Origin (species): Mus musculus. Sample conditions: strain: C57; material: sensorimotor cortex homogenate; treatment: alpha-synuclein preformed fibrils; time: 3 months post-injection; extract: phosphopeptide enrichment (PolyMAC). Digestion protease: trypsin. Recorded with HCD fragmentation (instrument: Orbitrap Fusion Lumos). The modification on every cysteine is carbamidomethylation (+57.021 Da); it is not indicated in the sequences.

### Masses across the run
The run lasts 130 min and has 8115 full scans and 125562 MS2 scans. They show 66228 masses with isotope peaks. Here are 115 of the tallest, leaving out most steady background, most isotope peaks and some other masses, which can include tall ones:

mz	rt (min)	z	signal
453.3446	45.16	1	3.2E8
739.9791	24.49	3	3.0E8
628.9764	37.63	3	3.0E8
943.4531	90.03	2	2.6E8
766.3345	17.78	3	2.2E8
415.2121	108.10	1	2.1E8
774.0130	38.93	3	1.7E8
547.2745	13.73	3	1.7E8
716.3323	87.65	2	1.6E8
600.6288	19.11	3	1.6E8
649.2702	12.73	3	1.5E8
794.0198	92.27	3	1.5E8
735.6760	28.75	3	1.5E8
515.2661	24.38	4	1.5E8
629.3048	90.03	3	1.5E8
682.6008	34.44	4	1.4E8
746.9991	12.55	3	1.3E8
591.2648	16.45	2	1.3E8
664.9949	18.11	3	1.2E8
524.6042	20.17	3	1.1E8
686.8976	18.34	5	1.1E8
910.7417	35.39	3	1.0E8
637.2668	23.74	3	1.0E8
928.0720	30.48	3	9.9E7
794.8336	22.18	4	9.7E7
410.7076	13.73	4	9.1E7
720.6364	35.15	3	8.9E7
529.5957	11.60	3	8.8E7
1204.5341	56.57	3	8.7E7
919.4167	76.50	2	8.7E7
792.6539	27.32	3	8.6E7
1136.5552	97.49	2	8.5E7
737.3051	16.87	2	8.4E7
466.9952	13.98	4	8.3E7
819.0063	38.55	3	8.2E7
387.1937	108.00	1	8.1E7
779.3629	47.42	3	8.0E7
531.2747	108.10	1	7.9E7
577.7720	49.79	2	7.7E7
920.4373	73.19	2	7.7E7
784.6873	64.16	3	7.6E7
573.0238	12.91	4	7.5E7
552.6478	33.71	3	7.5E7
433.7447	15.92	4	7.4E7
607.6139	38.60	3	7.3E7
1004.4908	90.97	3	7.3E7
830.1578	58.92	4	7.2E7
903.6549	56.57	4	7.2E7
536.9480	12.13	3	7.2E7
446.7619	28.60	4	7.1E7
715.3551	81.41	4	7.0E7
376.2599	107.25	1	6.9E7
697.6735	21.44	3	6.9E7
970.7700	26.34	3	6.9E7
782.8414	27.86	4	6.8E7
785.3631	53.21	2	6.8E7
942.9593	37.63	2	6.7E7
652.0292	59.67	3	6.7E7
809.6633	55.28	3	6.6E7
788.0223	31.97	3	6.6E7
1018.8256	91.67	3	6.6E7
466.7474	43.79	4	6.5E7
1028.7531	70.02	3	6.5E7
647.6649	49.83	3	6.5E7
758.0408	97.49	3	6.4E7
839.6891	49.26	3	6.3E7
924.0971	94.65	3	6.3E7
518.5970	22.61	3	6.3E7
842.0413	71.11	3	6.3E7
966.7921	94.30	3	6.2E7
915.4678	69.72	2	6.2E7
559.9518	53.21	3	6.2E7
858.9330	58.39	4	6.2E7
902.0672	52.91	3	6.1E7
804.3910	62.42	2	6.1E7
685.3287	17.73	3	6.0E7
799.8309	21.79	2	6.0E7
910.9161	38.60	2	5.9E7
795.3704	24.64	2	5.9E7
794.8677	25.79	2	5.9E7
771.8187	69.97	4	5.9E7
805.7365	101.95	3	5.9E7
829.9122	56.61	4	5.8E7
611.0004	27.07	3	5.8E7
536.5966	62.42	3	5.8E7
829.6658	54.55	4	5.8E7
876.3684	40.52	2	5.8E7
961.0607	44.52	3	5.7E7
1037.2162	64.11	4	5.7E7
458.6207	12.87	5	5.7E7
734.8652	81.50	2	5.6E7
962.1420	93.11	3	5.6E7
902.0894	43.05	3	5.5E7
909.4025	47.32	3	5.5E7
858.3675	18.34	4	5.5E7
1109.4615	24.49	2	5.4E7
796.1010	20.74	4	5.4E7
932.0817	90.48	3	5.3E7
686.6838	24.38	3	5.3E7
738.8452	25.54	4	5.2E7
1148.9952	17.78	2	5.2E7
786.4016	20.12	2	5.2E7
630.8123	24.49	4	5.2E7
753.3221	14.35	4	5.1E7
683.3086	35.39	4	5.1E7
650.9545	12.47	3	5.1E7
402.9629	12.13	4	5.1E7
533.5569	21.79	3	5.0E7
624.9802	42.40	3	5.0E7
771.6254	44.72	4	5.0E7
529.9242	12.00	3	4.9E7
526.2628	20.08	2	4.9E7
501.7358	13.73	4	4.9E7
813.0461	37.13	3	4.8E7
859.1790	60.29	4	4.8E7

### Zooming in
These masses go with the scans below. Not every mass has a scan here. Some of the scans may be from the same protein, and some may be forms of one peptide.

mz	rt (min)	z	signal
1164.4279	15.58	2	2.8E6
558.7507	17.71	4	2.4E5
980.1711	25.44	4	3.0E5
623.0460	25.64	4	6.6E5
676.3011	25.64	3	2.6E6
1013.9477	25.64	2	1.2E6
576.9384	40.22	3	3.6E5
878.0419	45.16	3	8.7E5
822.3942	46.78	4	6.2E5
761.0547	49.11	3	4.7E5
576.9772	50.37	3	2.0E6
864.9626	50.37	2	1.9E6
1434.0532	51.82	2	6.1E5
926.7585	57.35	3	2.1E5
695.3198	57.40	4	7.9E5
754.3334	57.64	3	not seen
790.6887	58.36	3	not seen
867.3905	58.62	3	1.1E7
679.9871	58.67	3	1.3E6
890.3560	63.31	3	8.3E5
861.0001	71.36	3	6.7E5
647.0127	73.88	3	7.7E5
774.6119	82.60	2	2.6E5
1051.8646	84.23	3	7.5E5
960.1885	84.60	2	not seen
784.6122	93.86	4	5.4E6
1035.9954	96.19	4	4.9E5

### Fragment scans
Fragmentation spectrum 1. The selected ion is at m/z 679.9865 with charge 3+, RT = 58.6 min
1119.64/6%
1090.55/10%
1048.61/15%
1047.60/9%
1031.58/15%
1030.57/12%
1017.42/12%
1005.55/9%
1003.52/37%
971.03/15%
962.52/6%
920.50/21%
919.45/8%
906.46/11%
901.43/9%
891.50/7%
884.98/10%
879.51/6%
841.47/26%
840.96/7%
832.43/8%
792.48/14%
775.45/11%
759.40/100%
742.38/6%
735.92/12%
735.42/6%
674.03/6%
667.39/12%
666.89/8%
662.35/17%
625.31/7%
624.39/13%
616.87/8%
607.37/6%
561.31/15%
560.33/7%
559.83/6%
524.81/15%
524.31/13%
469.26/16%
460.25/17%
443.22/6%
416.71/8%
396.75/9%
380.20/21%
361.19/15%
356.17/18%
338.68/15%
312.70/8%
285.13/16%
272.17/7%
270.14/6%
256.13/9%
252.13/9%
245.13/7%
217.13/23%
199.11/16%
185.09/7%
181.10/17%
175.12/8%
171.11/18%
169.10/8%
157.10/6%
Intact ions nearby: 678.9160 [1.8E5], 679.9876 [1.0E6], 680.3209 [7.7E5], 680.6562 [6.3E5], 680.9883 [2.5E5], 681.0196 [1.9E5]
Labelled peaks: [(175.12, "y1"), (245.13, "y2-NH3"), (285.13, "b2"), (356.17, "b3"), (380.20, "y7++"), (443.22, "y4-NH3"), (460.25, "y4"), (469.26, "b4"), (625.31, "b6-H3PO4"), (662.35, "y6"), (759.40, "y7"), (906.46, "y8"), (1003.52, "y9"), (1017.42, "b9-H2O"), (1090.55, "y10")]
Best candidate: FHALSS(ph)PQSPFPTTPTSR
Conf.: 75%
Other contenders: FHALS(ph)SPQSPFPTTPTSR (20%)
The peaks do not settle the modification site.
Source protein: Signal-induced proliferation-associated 1-like protein 1 (Sipa1l1, Q8C0T5)

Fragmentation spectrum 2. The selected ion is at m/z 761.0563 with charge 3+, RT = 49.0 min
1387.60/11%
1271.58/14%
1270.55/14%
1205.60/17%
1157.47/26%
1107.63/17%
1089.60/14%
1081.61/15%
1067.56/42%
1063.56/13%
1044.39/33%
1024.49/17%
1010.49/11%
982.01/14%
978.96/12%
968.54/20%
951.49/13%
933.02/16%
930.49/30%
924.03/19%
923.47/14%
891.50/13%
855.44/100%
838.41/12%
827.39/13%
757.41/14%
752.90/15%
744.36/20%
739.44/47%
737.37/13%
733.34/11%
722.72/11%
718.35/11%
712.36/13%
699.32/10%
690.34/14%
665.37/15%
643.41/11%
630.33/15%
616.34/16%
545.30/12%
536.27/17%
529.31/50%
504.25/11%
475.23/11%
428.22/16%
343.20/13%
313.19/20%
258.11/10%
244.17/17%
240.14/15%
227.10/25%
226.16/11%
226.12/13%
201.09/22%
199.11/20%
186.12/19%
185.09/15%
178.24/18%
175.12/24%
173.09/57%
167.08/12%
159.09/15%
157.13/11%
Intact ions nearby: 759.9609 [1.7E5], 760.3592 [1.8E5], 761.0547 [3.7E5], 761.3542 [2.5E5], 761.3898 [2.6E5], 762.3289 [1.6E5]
Labelled peaks: [(173.09, "b2"), (313.19, "y5-NH3++"), (504.25, "b5"), (529.31, "y4"), (739.44, "y6"), (1107.63, "y10-H3PO4"), (1205.60, "y10")]
Best candidate: TAFPSKLETTPTTS(ph)PLPERK
Conf.: 75%
Other contenders: TAFPSKLETTPTT(ph)SPLPERK (5%)
The peaks do not settle the modification site.
Source protein: Leucine-rich repeat-containing protein 7 (Lrrc7, Q80TE7)

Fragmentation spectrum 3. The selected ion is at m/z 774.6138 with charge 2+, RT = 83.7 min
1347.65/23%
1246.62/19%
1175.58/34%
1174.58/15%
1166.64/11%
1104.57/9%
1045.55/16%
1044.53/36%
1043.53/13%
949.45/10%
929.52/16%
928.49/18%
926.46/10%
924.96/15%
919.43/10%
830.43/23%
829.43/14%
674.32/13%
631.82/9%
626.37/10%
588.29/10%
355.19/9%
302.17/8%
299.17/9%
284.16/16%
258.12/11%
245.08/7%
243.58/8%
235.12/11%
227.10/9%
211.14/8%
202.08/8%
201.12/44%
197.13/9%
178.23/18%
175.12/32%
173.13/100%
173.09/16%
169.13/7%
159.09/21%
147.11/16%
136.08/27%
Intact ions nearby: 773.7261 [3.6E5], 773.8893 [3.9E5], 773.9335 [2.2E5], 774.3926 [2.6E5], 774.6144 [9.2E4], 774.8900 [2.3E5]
Labelled peaks: none
Best candidate: no reliable match

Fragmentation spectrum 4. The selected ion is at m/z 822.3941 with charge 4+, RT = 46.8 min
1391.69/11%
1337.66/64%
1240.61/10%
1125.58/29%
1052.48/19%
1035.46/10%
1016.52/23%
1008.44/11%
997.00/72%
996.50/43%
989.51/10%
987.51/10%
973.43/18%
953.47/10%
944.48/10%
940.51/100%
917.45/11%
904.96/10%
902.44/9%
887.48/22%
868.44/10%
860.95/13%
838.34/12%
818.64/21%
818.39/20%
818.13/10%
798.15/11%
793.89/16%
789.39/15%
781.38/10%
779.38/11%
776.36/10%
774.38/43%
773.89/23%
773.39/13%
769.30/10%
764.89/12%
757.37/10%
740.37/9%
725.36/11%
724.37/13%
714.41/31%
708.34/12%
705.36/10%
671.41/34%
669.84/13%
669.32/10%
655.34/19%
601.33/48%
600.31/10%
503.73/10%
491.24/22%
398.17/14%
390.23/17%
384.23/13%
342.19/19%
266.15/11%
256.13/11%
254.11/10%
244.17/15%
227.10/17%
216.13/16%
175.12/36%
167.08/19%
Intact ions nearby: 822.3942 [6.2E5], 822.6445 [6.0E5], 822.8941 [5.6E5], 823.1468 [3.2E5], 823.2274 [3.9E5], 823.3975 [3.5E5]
Labelled peaks: [(175.12, "y1"), (256.13, "int PAS"), (342.19, "b3"), (384.23, "int PASK"), (398.17, "int PDGQ"), (601.33, "y5"), (714.41, "y6"), (724.37, "b7"), (818.13, "precursor-NH3++++"), (860.95, "y16++"), (940.51, "y8"), (989.51, "b10-H3PO4"), (1125.58, "y10"), (1240.61, "y11"), (1337.66, "y12")]
Best candidate: QGRPSPTS(ph)PVKPSS(ph)PASKPDGQPELPLTDR
Conf.: 60%
Other contenders: QGRPSPTS(ph)PVKPS(ph)SPASKPDGQPELPLTDR (15%); QGRPS(ph)PTSPVKPSS(ph)PASKPDGQPELPLTDR (5%)
The peaks do not settle the modification site.
Source protein: CRK SH3-binding GNRP (Rapgef1, Q3UHC1), if the peptide is right

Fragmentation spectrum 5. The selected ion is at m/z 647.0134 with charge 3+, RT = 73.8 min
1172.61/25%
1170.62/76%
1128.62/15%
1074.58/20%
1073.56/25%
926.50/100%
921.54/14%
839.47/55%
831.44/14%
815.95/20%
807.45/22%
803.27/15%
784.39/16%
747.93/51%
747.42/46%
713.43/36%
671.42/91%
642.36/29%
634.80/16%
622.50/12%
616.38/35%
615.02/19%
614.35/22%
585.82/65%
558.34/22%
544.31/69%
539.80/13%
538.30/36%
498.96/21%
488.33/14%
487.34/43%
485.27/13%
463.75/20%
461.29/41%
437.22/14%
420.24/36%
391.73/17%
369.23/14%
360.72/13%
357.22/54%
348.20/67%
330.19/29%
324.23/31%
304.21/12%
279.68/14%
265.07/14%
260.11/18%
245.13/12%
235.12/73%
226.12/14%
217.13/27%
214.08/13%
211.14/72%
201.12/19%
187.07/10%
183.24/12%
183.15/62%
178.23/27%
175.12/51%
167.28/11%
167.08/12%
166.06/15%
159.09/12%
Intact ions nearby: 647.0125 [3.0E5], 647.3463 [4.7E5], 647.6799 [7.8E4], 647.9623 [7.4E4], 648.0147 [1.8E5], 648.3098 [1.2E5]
Labelled peaks: [(175.12, "y1"), (183.15, "a2"), (211.14, "b2"), (217.13, "int PF-CO"), (235.12, "int PH"), (245.13, "int PF"), (279.68, "b5++"), (324.23, "int PIL"), (330.19, "b3-H2O"), (348.20, "b3"), (357.22, "y6++"), (391.73, "y7-H3PO4++"), (420.24, "y8-H3PO4++"), (461.29, "int HPIL"), (463.75, "y9-H3PO4++"), (487.34, "y4"), (558.34, "b5"), (585.82, "y11-H3PO4++"), (616.38, "y5"), (634.80, "y11++"), (642.36, "y12-H3PO4++"), (671.42, "b6"), (713.43, "y6"), (747.42, "y14-H3PO4++"), (747.93, "y14-H3PO4++ isotope"), (815.95, "y15-H3PO4++"), (839.47, "y8-H3PO4"), (926.50, "y9-H3PO4"), (1128.62, "b11-H3PO4"), (1170.62, "y11-H3PO4")]
Best candidate: LPHPILPFSGS(ph)PEALKR
Conf.: 99%
Other contenders: nothing close
Source protein: FYVE, RhoGEF and PH domain-containing protein 6 (Fgd6, Q69ZL1)

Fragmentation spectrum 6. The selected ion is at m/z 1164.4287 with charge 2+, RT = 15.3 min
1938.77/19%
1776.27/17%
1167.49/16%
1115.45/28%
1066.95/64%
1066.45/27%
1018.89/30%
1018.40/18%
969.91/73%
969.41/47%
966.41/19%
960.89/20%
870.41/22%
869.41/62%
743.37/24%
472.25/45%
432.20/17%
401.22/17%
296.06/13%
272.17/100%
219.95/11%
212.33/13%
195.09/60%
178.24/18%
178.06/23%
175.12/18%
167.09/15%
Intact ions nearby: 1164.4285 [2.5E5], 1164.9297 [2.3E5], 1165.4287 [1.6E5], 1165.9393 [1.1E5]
Labelled peaks: [(167.09, "a2"), (175.12, "y1"), (195.09, "b2"), (272.17, "y2"), (401.22, "y3"), (432.20, "b5-H2O"), (472.25, "y4"), (743.37, "y7"), (869.41, "y9-H3PO4"), (1018.40, "y21-H3PO4++"), (1018.89, "y21-H3PO4++ isotope"), (1115.45, "precursor-H3PO4++")]
Best candidate: GHPSAGAEEEGGS(ph)DGS(ph)AAEAEPR
Conf.: 65%
Other contenders: GHPS(ph)AGAEEEGGSDGS(ph)AAEAEPR (20%)
The peaks do not settle the modification site.
Source protein: Eukaryotic translation initiation factor 3 subunit B (Eif3b, Q8JZQ9)

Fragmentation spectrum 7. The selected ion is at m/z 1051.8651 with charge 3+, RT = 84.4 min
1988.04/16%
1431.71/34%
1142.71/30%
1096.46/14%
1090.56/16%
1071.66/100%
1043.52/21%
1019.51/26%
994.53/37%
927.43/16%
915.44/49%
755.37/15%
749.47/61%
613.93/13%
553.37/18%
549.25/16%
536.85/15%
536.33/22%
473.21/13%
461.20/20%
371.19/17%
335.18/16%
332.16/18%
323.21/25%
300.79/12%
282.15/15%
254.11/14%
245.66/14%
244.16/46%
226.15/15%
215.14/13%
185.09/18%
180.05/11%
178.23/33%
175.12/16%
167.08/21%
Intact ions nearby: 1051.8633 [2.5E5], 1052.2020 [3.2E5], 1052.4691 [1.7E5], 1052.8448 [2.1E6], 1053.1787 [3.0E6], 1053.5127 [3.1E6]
Labelled peaks: [(175.12, "y1"), (185.09, "b2-H2O"), (323.21, "int PPK"), (371.19, "b4-H2O"), (536.33, "y10++"), (749.47, "y7"), (1071.66, "y10"), (1090.56, "y20++"), (1142.71, "y11")]
Best candidate: TTSVSPSAELLPDSTS(ph)EEVAPPKPPLPGIR as its M+1 isotope
Conf.: 15%
Other contenders: TTSVSPSAELLPDS(ph)TSEEVAPPKPPLPGIR as its M+1 isotope (15%); TTSVS(ph)PSAELLPDSTSEEVAPPKPPLPGIR as its M+1 isotope (10%); TTSVSPSAELLPDST(ph)SEEVAPPKPPLPGIR as its M+1 isotope (10%)
The peaks do not settle the modification site.
Source protein: CRK SH3-binding GNRP (Rapgef1, Q3UHC1), if the peptide is right

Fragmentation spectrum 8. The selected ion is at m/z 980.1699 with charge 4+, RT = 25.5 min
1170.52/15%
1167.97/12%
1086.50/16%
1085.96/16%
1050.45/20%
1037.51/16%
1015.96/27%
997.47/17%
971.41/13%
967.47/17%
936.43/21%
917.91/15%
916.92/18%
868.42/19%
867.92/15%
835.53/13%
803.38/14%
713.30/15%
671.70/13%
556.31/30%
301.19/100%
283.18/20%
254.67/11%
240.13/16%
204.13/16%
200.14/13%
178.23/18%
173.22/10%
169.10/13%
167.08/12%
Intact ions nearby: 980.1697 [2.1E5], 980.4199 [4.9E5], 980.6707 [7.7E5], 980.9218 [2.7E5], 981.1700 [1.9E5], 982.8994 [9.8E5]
Labelled peaks: none
Best candidate: unidentified

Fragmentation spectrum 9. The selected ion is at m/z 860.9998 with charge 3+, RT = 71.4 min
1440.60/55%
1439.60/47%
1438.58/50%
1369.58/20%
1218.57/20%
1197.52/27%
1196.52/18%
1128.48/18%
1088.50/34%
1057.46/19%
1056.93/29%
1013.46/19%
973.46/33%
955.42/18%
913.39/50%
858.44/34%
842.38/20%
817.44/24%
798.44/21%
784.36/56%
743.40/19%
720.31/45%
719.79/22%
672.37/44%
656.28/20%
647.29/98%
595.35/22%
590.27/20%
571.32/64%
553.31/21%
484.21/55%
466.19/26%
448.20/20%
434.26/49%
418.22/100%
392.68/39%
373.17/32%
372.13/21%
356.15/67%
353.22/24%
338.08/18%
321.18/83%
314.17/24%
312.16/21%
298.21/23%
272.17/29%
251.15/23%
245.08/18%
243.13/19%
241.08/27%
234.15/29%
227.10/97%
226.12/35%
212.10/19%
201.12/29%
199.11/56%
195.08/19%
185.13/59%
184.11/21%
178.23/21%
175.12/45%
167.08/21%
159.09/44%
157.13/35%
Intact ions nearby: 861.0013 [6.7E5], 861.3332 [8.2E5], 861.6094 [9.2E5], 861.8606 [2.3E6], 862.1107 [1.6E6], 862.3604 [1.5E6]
Labelled peaks: [(159.09, "Imm-W"), (175.12, "y1"), (184.11, "a2"), (195.08, "b2-NH3"), (212.10, "b2"), (372.13, "b3"), (392.68, "y7++"), (418.22, "y3"), (448.20, "y8-H2O++"), (590.27, "y5"), (647.29, "y6"), (720.31, "y13-H3PO4++"), (784.36, "y7"), (913.39, "y8"), (1196.52, "y11-H3PO4"), (1197.52, "y11-H3PO4 isotope"), (1439.60, "y13-H3PO4"), (1440.60, "y13-H3PO4 isotope")]
Best candidate: NPCGEEDLEGWS(ph)DVEHGGDGWR
Conf.: 90%
Other contenders: nothing close
Source protein: F-box only protein 2 (Fbxo2, Q80UW2)

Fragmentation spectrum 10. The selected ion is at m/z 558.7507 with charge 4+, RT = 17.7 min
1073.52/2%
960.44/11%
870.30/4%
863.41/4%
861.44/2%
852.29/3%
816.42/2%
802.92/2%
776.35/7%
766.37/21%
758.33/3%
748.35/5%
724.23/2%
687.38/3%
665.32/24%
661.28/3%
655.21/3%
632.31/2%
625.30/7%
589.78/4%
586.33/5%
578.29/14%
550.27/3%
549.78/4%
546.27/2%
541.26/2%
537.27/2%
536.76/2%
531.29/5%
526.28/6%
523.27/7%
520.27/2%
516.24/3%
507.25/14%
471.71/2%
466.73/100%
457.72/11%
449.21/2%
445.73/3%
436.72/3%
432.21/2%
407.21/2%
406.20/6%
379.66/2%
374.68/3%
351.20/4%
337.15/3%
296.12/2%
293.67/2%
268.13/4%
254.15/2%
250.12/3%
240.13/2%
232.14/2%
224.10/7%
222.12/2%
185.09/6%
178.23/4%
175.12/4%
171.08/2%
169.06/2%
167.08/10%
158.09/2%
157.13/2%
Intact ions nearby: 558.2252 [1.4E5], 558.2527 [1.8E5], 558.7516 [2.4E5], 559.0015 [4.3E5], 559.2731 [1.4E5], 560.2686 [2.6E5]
Labelled peaks: [(158.09, "y1-NH3"), (175.12, "y1"), (232.14, "y2"), (531.29, "y5"), (537.27, "y10-H2O++"), (546.27, "y10++"), (589.78, "y11++"), (625.30, "y12++"), (655.21, "b5"), (724.23, "b6-H2O"), (852.29, "b7-H2O"), (861.44, "y8"), (870.30, "b7"), (1073.52, "y10-H2O")]
Best candidate: RDS(ph)SESQLASTESDKPTTGR
Conf.: 45%
Other contenders: RDSS(ph)ESQLASTESDKPTTGR (40%)
The peaks do not settle the modification site.
Source protein: Protein ARK2N (Ark2n, Q8BH50)

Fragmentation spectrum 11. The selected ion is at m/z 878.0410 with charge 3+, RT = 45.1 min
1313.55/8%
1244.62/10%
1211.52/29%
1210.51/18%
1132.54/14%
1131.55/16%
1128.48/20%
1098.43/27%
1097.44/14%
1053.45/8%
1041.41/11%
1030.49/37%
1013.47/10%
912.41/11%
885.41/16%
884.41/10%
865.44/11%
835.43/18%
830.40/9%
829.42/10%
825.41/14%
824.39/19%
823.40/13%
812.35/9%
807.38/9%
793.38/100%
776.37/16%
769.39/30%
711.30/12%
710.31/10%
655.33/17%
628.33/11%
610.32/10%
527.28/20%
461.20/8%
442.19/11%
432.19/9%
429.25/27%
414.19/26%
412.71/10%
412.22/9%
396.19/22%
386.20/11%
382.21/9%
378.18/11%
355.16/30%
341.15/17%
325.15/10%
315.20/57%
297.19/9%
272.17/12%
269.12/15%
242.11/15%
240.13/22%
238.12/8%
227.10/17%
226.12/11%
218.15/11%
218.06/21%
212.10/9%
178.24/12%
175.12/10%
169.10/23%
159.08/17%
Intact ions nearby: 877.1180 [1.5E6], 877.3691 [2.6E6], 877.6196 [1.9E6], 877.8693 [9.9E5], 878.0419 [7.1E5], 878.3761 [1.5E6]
Labelled peaks: [(159.08, "b2"), (218.15, "y2"), (297.19, "y3-H2O"), (315.20, "y3"), (412.22, "y4-NH3"), (429.25, "y4"), (655.33, "y6"), (769.39, "y8"), (884.41, "y9")]
Best candidate: SALPAADS(ph)PGNLEDSDQDGGPENPAK
Conf.: 60%
Other contenders: SALPAADSPGNLEDS(ph)DQDGGPENPAK (30%)
The peaks do not settle the modification site.
Source protein: Paraneoplastic antigen-like protein 8A (Pnma8a, Q80VM8)

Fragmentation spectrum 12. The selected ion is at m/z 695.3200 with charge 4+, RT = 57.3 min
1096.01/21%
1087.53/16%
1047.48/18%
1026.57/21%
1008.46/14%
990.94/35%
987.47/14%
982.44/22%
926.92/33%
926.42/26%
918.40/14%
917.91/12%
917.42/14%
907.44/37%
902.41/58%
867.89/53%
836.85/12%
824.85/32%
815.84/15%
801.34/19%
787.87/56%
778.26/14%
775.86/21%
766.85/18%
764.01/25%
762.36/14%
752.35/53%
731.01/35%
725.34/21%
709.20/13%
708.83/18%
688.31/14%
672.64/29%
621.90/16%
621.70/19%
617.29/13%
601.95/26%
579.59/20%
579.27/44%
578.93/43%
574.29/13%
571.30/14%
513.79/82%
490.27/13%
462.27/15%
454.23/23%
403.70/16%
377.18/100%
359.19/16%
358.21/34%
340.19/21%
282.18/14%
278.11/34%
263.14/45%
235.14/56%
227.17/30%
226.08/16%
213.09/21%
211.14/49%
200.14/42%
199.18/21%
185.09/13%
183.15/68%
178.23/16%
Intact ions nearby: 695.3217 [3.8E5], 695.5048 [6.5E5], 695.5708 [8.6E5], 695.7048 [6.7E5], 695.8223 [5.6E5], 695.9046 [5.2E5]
Labelled peaks: [(235.14, "a2"), (263.14, "b2"), (340.19, "int PLE"), (359.19, "y3"), (377.18, "b3"), (454.23, "y8-H3PO4++"), (462.27, "a4"), (490.27, "b4"), (617.29, "int PLENY"), (708.83, "y13-H3PO4++"), (752.35, "y14-H3PO4++"), (787.87, "y15-H3PO4++"), (801.34, "y14++"), (836.85, "y15++"), (907.44, "y8-H3PO4"), (918.40, "y16++"), (926.42, "y17-H3PO4++"), (926.92, "y17-H3PO4++ isotope"), (990.94, "b18-NH3++"), (1047.48, "y19-H3PO4++"), (1096.01, "y20-H3PO4++")]
Best candidate: VYNIPLENYASGSDHLGS(ph)HERPDK
Conf.: 85%
Other contenders: nothing close
Source protein: Leucine-rich repeat-containing protein 7 (Lrrc7, Q80TE7)

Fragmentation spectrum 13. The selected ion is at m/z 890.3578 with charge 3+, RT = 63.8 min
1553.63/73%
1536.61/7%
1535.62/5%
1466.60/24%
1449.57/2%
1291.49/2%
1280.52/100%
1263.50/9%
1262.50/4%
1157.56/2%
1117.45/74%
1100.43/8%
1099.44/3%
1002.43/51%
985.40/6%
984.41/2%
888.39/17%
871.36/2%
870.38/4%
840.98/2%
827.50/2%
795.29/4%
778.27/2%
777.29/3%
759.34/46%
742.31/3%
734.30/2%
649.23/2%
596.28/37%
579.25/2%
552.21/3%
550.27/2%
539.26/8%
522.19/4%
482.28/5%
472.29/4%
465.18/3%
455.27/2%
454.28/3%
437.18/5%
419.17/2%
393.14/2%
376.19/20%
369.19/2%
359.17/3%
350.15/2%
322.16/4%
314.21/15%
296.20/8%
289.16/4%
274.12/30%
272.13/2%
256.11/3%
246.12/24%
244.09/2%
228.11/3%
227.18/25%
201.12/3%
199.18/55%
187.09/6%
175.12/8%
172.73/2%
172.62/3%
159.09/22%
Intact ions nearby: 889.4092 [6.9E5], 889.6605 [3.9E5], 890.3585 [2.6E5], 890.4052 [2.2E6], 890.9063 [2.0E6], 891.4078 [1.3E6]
Labelled peaks: none
Best candidate: unknown

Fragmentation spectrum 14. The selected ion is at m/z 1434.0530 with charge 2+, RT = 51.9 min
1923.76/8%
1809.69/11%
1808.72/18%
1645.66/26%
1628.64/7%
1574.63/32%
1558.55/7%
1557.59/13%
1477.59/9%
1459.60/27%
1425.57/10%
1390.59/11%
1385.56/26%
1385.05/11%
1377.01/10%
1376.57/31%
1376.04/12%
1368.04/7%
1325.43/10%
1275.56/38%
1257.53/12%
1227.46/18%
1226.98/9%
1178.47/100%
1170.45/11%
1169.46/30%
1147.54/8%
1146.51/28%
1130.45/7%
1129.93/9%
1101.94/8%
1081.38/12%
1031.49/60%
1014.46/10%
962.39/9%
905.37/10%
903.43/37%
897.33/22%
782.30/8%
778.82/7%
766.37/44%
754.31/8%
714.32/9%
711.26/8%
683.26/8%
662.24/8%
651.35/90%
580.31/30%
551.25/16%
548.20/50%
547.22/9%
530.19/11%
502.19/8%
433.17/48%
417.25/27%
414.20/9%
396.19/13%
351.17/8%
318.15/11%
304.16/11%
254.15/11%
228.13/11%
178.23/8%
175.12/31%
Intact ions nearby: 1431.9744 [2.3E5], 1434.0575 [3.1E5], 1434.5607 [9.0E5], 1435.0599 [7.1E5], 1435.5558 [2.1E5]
Labelled peaks: [(175.12, "y1"), (228.13, "int IN"), (304.16, "y2"), (318.15, "int PGY"), (396.19, "b4-H2O"), (414.20, "b4"), (417.25, "y3"), (433.17, "int PGYD"), (548.20, "int PGYDD"), (551.25, "b6-NH3"), (580.31, "y4"), (651.35, "y5"), (711.26, "int PGYDDY"), (714.32, "b7-NH3"), (766.37, "y6"), (903.43, "y7"), (962.39, "y16-H3PO4++"), (1014.46, "y8-NH3"), (1031.49, "y8"), (1129.93, "y19-H3PO4++"), (1146.51, "y9"), (1178.47, "b11-NH3"), (1227.46, "y20++"), (1275.56, "y10"), (1385.05, "precursor-H3PO4++"), (1390.59, "y11"), (1459.60, "y12-H3PO4"), (1557.59, "y12"), (1574.63, "y13-H3PO4"), (1645.66, "y14-H3PO4"), (1808.72, "y15-H3PO4"), (1923.76, "y16-H3PO4")]
Best candidate: EGINPGYDDYADS(ph)DEDQHDAYLER
Conf.: 99%
Other contenders: nothing close
Source protein: FACT complex subunit SSRP1 (Ssrp1, Q08943)

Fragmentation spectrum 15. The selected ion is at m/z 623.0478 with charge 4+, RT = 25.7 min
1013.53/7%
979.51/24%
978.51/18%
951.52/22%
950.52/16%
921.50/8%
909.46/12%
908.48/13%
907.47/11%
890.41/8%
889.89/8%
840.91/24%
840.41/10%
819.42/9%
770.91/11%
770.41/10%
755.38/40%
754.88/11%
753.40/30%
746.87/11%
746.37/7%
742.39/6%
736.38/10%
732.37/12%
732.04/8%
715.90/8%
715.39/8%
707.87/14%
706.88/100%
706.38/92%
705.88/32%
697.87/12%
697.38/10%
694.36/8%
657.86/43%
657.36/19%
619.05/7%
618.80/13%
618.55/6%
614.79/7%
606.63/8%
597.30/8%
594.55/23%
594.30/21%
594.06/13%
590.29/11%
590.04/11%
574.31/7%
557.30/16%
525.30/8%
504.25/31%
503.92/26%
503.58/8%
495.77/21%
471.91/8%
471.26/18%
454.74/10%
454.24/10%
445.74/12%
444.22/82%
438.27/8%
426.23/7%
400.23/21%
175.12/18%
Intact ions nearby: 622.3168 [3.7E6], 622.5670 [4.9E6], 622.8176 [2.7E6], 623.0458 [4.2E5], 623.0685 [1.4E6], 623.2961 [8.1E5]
Labelled peaks: [(175.12, "y1"), (444.22, "y4"), (504.25, "y9++"), (557.30, "y5"), (618.55, "precursor-H2O++++"), (618.80, "precursor-NH3++++"), (619.05, "precursor-NH3++++ isotope"), (694.36, "y6"), (732.04, "y20+++"), (732.37, "y20+++ isotope"), (746.37, "y14++"), (746.87, "y14++ isotope"), (889.89, "b16-NH3++"), (1013.53, "y18++")]
Best candidate: QS(ph)PALQHRPMGQAQANHIPGDR
Conf.: 90%
Other contenders: nothing close
Source protein: Membrane-associated guanylate kinase, WW and PDZ domain-containing protein 3 (Magi3, Q9EQJ9)

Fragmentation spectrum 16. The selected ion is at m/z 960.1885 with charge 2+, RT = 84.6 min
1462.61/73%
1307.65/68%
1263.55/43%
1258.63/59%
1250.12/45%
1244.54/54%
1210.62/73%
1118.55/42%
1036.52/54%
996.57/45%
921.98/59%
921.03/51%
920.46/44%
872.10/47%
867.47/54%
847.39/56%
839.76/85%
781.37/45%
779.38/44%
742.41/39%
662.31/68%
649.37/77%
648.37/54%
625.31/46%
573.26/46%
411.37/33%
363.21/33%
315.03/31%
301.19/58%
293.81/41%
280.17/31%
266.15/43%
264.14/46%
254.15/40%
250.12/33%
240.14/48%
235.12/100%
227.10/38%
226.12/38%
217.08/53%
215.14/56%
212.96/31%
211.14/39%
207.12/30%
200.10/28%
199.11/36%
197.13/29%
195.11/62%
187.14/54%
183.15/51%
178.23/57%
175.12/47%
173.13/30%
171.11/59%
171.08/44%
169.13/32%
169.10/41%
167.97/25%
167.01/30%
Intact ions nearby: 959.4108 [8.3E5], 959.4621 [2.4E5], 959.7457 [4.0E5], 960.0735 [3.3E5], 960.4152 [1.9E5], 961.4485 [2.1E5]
Labelled peaks: none
Best candidate: no reliable match

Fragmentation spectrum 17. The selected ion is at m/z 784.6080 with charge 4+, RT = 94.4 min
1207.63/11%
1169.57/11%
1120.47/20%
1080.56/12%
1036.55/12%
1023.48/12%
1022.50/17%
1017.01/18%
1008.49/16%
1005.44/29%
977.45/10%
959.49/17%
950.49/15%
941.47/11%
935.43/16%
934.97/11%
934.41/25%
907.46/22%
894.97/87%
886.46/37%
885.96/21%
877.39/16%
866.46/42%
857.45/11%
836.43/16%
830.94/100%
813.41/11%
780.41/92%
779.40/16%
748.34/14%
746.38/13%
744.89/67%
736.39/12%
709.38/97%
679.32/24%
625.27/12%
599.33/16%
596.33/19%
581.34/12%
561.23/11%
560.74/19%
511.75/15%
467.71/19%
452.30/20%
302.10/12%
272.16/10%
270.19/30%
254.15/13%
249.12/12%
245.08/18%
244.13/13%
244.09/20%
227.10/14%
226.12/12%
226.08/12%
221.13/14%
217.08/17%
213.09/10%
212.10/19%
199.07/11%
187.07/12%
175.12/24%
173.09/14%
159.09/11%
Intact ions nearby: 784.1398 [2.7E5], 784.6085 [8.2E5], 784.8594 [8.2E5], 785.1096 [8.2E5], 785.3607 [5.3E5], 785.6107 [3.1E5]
Labelled peaks: none
Best candidate: unassigned

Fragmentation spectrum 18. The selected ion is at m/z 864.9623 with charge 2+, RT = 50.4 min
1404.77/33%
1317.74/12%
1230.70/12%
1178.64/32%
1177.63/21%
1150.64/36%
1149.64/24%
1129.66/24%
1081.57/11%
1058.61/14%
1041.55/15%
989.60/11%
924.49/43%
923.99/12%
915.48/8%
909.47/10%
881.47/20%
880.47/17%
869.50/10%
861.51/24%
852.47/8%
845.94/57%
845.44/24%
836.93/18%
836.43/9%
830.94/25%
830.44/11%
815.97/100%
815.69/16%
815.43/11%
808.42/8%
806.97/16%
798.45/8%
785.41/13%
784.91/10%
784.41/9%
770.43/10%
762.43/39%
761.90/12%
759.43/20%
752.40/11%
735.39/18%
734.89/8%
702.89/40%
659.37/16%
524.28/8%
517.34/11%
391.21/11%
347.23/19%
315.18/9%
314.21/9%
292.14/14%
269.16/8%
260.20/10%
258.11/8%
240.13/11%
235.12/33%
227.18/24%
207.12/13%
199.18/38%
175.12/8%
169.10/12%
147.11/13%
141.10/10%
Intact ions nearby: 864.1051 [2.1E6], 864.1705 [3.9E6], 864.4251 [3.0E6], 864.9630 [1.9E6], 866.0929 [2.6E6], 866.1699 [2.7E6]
Labelled peaks: [(147.11, "y1"), (199.18, "a2"), (227.18, "b2"), (260.20, "y2"), (314.21, "b3"), (347.23, "y3"), (517.34, "y5"), (659.37, "y14-H3PO4++"), (702.89, "y15-H3PO4++"), (759.43, "y16-H3PO4++"), (762.43, "y8"), (808.42, "y16++"), (815.97, "precursor-H3PO4++"), (861.51, "y9"), (869.50, "b9-H3PO4"), (989.60, "y10"), (1129.66, "y12-H3PO4"), (1230.70, "y13-H3PO4"), (1317.74, "y14-H3PO4"), (1404.77, "y15-H3PO4")]
Best candidate: ILSSTAS(ph)KVSSAGLSLK
Conf.: 95%
Other contenders: nothing close
Source protein: Alpha-internexin (Ina, P46660)

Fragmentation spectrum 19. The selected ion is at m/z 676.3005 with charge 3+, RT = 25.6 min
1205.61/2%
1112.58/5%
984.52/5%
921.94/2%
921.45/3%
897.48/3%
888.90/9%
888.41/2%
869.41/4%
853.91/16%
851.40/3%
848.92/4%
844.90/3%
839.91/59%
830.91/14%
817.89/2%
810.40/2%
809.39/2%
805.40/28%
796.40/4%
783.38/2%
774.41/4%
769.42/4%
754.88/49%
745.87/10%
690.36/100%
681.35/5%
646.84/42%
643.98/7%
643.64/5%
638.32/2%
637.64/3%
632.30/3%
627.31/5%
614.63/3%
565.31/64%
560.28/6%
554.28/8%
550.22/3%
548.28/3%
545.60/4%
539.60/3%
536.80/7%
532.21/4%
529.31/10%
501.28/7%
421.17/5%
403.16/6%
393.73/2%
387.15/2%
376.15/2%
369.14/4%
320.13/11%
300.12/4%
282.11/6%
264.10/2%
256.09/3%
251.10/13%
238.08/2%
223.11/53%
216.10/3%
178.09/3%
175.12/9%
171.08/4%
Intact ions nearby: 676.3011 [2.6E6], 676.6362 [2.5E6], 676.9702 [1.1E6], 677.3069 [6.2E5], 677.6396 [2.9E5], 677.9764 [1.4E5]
Labelled peaks: [(175.12, "y1"), (216.10, "int SQ"), (223.11, "a2"), (251.10, "b2"), (320.13, "b3-H3PO4"), (393.73, "y7++"), (421.17, "b4-H3PO4"), (501.28, "y9++"), (529.31, "y5"), (536.80, "y10++"), (550.22, "b5-H3PO4"), (565.31, "y11++"), (643.64, "precursor-H3PO4+++"), (643.98, "precursor-H3PO4+++ isotope"), (646.84, "y12++"), (681.35, "y13-H2O++"), (690.36, "y13++"), (745.87, "y14-H2O++"), (754.88, "y14++"), (796.40, "y15-H2O++"), (805.40, "y15++"), (839.91, "y16-H3PO4++"), (888.90, "y16++"), (921.45, "y17-H3PO4++"), (984.52, "y9-NH3"), (1112.58, "y11-NH3")]
Best candidate: SYS(ph)TESYGASQTRPVSAR
Conf.: 90%
Other contenders: SYST(ph)ESYGASQTRPVSAR (5%)
The peaks do not settle the modification site.
Source protein: Leucine-rich repeat-containing protein 7 (Lrrc7, Q80TE7)

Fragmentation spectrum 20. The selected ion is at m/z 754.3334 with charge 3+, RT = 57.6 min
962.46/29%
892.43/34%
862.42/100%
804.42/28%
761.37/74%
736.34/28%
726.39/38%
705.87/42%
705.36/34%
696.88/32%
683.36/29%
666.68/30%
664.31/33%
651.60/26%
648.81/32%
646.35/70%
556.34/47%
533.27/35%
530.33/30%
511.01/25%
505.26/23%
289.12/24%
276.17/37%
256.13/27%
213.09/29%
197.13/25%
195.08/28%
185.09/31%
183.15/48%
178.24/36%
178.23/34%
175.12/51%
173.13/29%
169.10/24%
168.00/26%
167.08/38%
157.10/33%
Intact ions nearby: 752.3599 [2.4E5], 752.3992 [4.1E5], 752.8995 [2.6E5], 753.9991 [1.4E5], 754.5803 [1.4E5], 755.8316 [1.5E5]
Labelled peaks: [(175.12, "y1"), (276.17, "y2"), (533.27, "y4"), (646.35, "y5"), (761.37, "y6"), (862.42, "y7")]
Best candidate: S(ph)LHGEFSASDSSLTDIQETR as its M+1 isotope
Conf.: 30%
Other contenders: SLHGEFS(ph)ASDSSLTDIQETR as its M+1 isotope (20%); SLHGEFSAS(ph)DSSLTDIQETR as its M+1 isotope (15%); SLHGEFSASDS(ph)SLTDIQETR as its M+1 isotope (15%)
The peaks do not settle the modification site.
Source protein: Signal-induced proliferation-associated 1-like protein 1 (Sipa1l1, Q8C0T5), if the peptide is right

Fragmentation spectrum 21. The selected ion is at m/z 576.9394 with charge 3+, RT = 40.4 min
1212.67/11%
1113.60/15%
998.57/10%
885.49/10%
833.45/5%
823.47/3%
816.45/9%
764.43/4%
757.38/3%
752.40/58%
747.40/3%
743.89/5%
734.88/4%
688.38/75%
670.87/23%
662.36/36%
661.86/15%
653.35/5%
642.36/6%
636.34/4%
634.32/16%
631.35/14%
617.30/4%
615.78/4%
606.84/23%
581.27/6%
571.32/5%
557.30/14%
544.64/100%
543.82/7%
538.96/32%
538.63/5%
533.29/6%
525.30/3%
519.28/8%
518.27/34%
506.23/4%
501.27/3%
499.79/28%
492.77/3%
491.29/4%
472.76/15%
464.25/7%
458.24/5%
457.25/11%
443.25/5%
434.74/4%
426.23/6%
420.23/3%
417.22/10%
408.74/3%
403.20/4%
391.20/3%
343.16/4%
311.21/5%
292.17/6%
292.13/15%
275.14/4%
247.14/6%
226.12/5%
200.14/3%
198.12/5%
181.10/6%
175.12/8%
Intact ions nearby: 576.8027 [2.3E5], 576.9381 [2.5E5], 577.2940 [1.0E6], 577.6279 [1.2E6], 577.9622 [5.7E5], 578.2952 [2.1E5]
Labelled peaks: none
Best candidate: unassigned

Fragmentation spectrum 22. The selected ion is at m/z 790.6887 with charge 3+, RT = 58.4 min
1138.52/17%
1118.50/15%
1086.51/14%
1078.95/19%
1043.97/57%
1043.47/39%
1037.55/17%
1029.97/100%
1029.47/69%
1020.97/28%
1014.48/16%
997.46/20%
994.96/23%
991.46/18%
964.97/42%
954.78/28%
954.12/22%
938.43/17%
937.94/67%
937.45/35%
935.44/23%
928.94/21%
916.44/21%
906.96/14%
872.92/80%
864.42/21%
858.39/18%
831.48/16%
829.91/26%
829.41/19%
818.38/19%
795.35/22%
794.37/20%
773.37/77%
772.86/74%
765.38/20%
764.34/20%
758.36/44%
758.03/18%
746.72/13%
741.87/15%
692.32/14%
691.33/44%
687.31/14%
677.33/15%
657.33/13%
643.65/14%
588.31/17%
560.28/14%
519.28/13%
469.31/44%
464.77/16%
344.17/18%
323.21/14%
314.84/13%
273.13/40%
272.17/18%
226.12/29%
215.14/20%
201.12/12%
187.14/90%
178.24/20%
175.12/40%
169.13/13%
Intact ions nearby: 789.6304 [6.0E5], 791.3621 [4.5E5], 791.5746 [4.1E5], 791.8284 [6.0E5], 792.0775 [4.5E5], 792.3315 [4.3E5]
Labelled peaks: [(175.12, "y1"), (187.14, "a2"), (215.14, "b2"), (657.33, "y5"), (691.33, "y11++"), (758.03, "precursor-H3PO4+++"), (758.36, "precursor-H3PO4+++ isotope"), (772.86, "y12++"), (773.37, "y12++ isotope"), (829.41, "y13++"), (829.91, "y13++ isotope"), (872.92, "y14++"), (937.45, "y15++"), (937.94, "y15++ isotope"), (994.96, "y16++"), (1029.47, "y17-H3PO4++"), (1029.97, "y17-H3PO4++ isotope")]
Best candidate: TLS(ph)DESIYSSQREHFFTSR
Conf.: 99%
Other contenders: nothing close
Source protein: Signal-induced proliferation-associated 1-like protein 1 (Sipa1l1, Q8C0T5)

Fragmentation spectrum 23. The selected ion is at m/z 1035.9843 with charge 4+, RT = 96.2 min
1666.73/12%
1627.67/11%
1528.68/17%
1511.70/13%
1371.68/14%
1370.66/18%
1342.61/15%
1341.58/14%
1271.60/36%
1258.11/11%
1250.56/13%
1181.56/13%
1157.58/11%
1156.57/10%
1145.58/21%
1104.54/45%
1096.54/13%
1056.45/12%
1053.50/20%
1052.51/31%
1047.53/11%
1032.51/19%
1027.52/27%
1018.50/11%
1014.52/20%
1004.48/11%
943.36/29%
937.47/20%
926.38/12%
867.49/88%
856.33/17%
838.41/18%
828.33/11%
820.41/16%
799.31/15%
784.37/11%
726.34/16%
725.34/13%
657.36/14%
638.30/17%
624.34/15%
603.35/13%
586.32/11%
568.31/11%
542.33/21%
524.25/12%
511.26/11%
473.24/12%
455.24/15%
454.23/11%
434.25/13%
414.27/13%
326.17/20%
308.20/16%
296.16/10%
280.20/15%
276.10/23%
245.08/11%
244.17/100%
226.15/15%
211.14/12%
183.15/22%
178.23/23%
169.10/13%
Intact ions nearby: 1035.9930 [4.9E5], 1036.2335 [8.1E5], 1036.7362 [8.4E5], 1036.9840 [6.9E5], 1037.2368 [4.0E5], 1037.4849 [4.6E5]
Labelled peaks: [(226.15, "y2-H2O"), (244.17, "y2"), (296.16, "int PPT"), (308.20, "int PPL"), (326.17, "int PLD"), (414.27, "y4"), (434.25, "y8++"), (454.23, "int PLDQ"), (473.24, "b5"), (511.26, "int PLDQG"), (524.25, "int PPTPM"), (542.33, "y5"), (568.31, "b6-H2O"), (586.32, "b6"), (603.35, "int PPLPPT"), (624.34, "int PLDQGL"), (657.36, "y6"), (867.49, "y8"), (1027.52, "y9"), (1104.54, "y20++"), (1156.57, "y10"), (1157.58, "y10 isotope"), (1271.60, "y11"), (1370.66, "y12"), (1528.68, "b15-H3PO4")]
Best candidate: ASNSLISGLS(ph)QDEEDPPLPPTPMNSLVDECPLDQGLPK
Conf.: 60%
Other contenders: ASNSLIS(ph)GLSQDEEDPPLPPTPMNSLVDECPLDQGLPK (25%)
The peaks do not settle the modification site.
Source protein: Exopolyphosphatase PRUNE1 (Prune1, Q8BIW1)

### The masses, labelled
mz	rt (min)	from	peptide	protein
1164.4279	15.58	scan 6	GHPSAGAEEEGGS(ph)DGS(ph)AAEAEPR (site uncertain)	Eif3b
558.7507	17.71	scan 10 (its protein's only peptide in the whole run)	RDS(ph)SESQLASTESDKPTTGR (site uncertain)	Ark2n (rests on one peptide)
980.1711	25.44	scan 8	unknown	-
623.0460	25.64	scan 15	QS(ph)PALQHRPMGQAQANHIPGDR	Magi3
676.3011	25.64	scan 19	SYS(ph)TESYGASQTRPVSAR (site uncertain)	Lrrc7
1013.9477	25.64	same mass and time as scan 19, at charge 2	SYS(ph)TESYGASQTRPVSAR (site uncertain)	Lrrc7
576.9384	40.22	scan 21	unknown	-
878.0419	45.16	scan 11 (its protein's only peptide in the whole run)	SALPAADS(ph)PGNLEDSDQDGGPENPAK (site uncertain)	Pnma8a (rests on one peptide)
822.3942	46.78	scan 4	QGRPSPTS(ph)PVKPSS(ph)PASKPDGQPELPLTDR (uncertain)	Rapgef1, if the peptide is right
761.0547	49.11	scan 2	TAFPSKLETTPTTS(ph)PLPERK (site uncertain)	Lrrc7
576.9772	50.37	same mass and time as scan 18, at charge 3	ILSSTAS(ph)KVSSAGLSLK	Ina
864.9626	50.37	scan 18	ILSSTAS(ph)KVSSAGLSLK	Ina
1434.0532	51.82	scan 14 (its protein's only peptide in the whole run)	EGINPGYDDYADS(ph)DEDQHDAYLER	Ssrp1 (rests on one peptide)
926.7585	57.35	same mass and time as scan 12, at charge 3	VYNIPLENYASGSDHLGS(ph)HERPDK	Lrrc7
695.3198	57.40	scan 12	VYNIPLENYASGSDHLGS(ph)HERPDK	Lrrc7
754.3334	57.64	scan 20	S(ph)LHGEFSASDSSLTDIQETR as its M+1 isotope (only a guess)	Sipa1l1, if the peptide is right
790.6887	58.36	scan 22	TLS(ph)DESIYSSQREHFFTSR	Sipa1l1
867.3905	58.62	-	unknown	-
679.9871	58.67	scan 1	FHALSS(ph)PQSPFPTTPTSR (site uncertain)	Sipa1l1
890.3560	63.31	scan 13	unknown	-
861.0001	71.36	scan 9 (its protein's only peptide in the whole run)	NPCGEEDLEGWS(ph)DVEHGGDGWR	Fbxo2 (rests on one peptide)
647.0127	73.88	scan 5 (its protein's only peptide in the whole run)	LPHPILPFSGS(ph)PEALKR	Fgd6 (rests on one peptide)
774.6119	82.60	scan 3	unknown	-
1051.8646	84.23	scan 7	TTSVSPSAELLPDSTS(ph)EEVAPPKPPLPGIR as its M+1 isotope (only a guess)	Rapgef1, if the peptide is right
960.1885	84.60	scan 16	unknown	-
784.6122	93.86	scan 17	unknown	-
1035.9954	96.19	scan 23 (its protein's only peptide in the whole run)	ASNSLISGLS(ph)QDEEDPPLPPTPMNSLVDECPLDQGLPK (site uncertain)	Prune1 (rests on one peptide)

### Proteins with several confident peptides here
- Scans 1 and 22: 2 peptides of Signal-induced proliferation-associated 1-like protein 1 (Sipa1l1, Q8C0T5). These scans cover residues 1539-1556 and 1562-1580 of its 1782 residues. Scan 20 may belong here too.
- Scans 2, 12 and 19: 3 peptides of Leucine-rich repeat-containing protein 7 (Lrrc7, Q80TE7). These scans cover residues 856-875, 960-983 and 1204-1221 of its 1490 residues.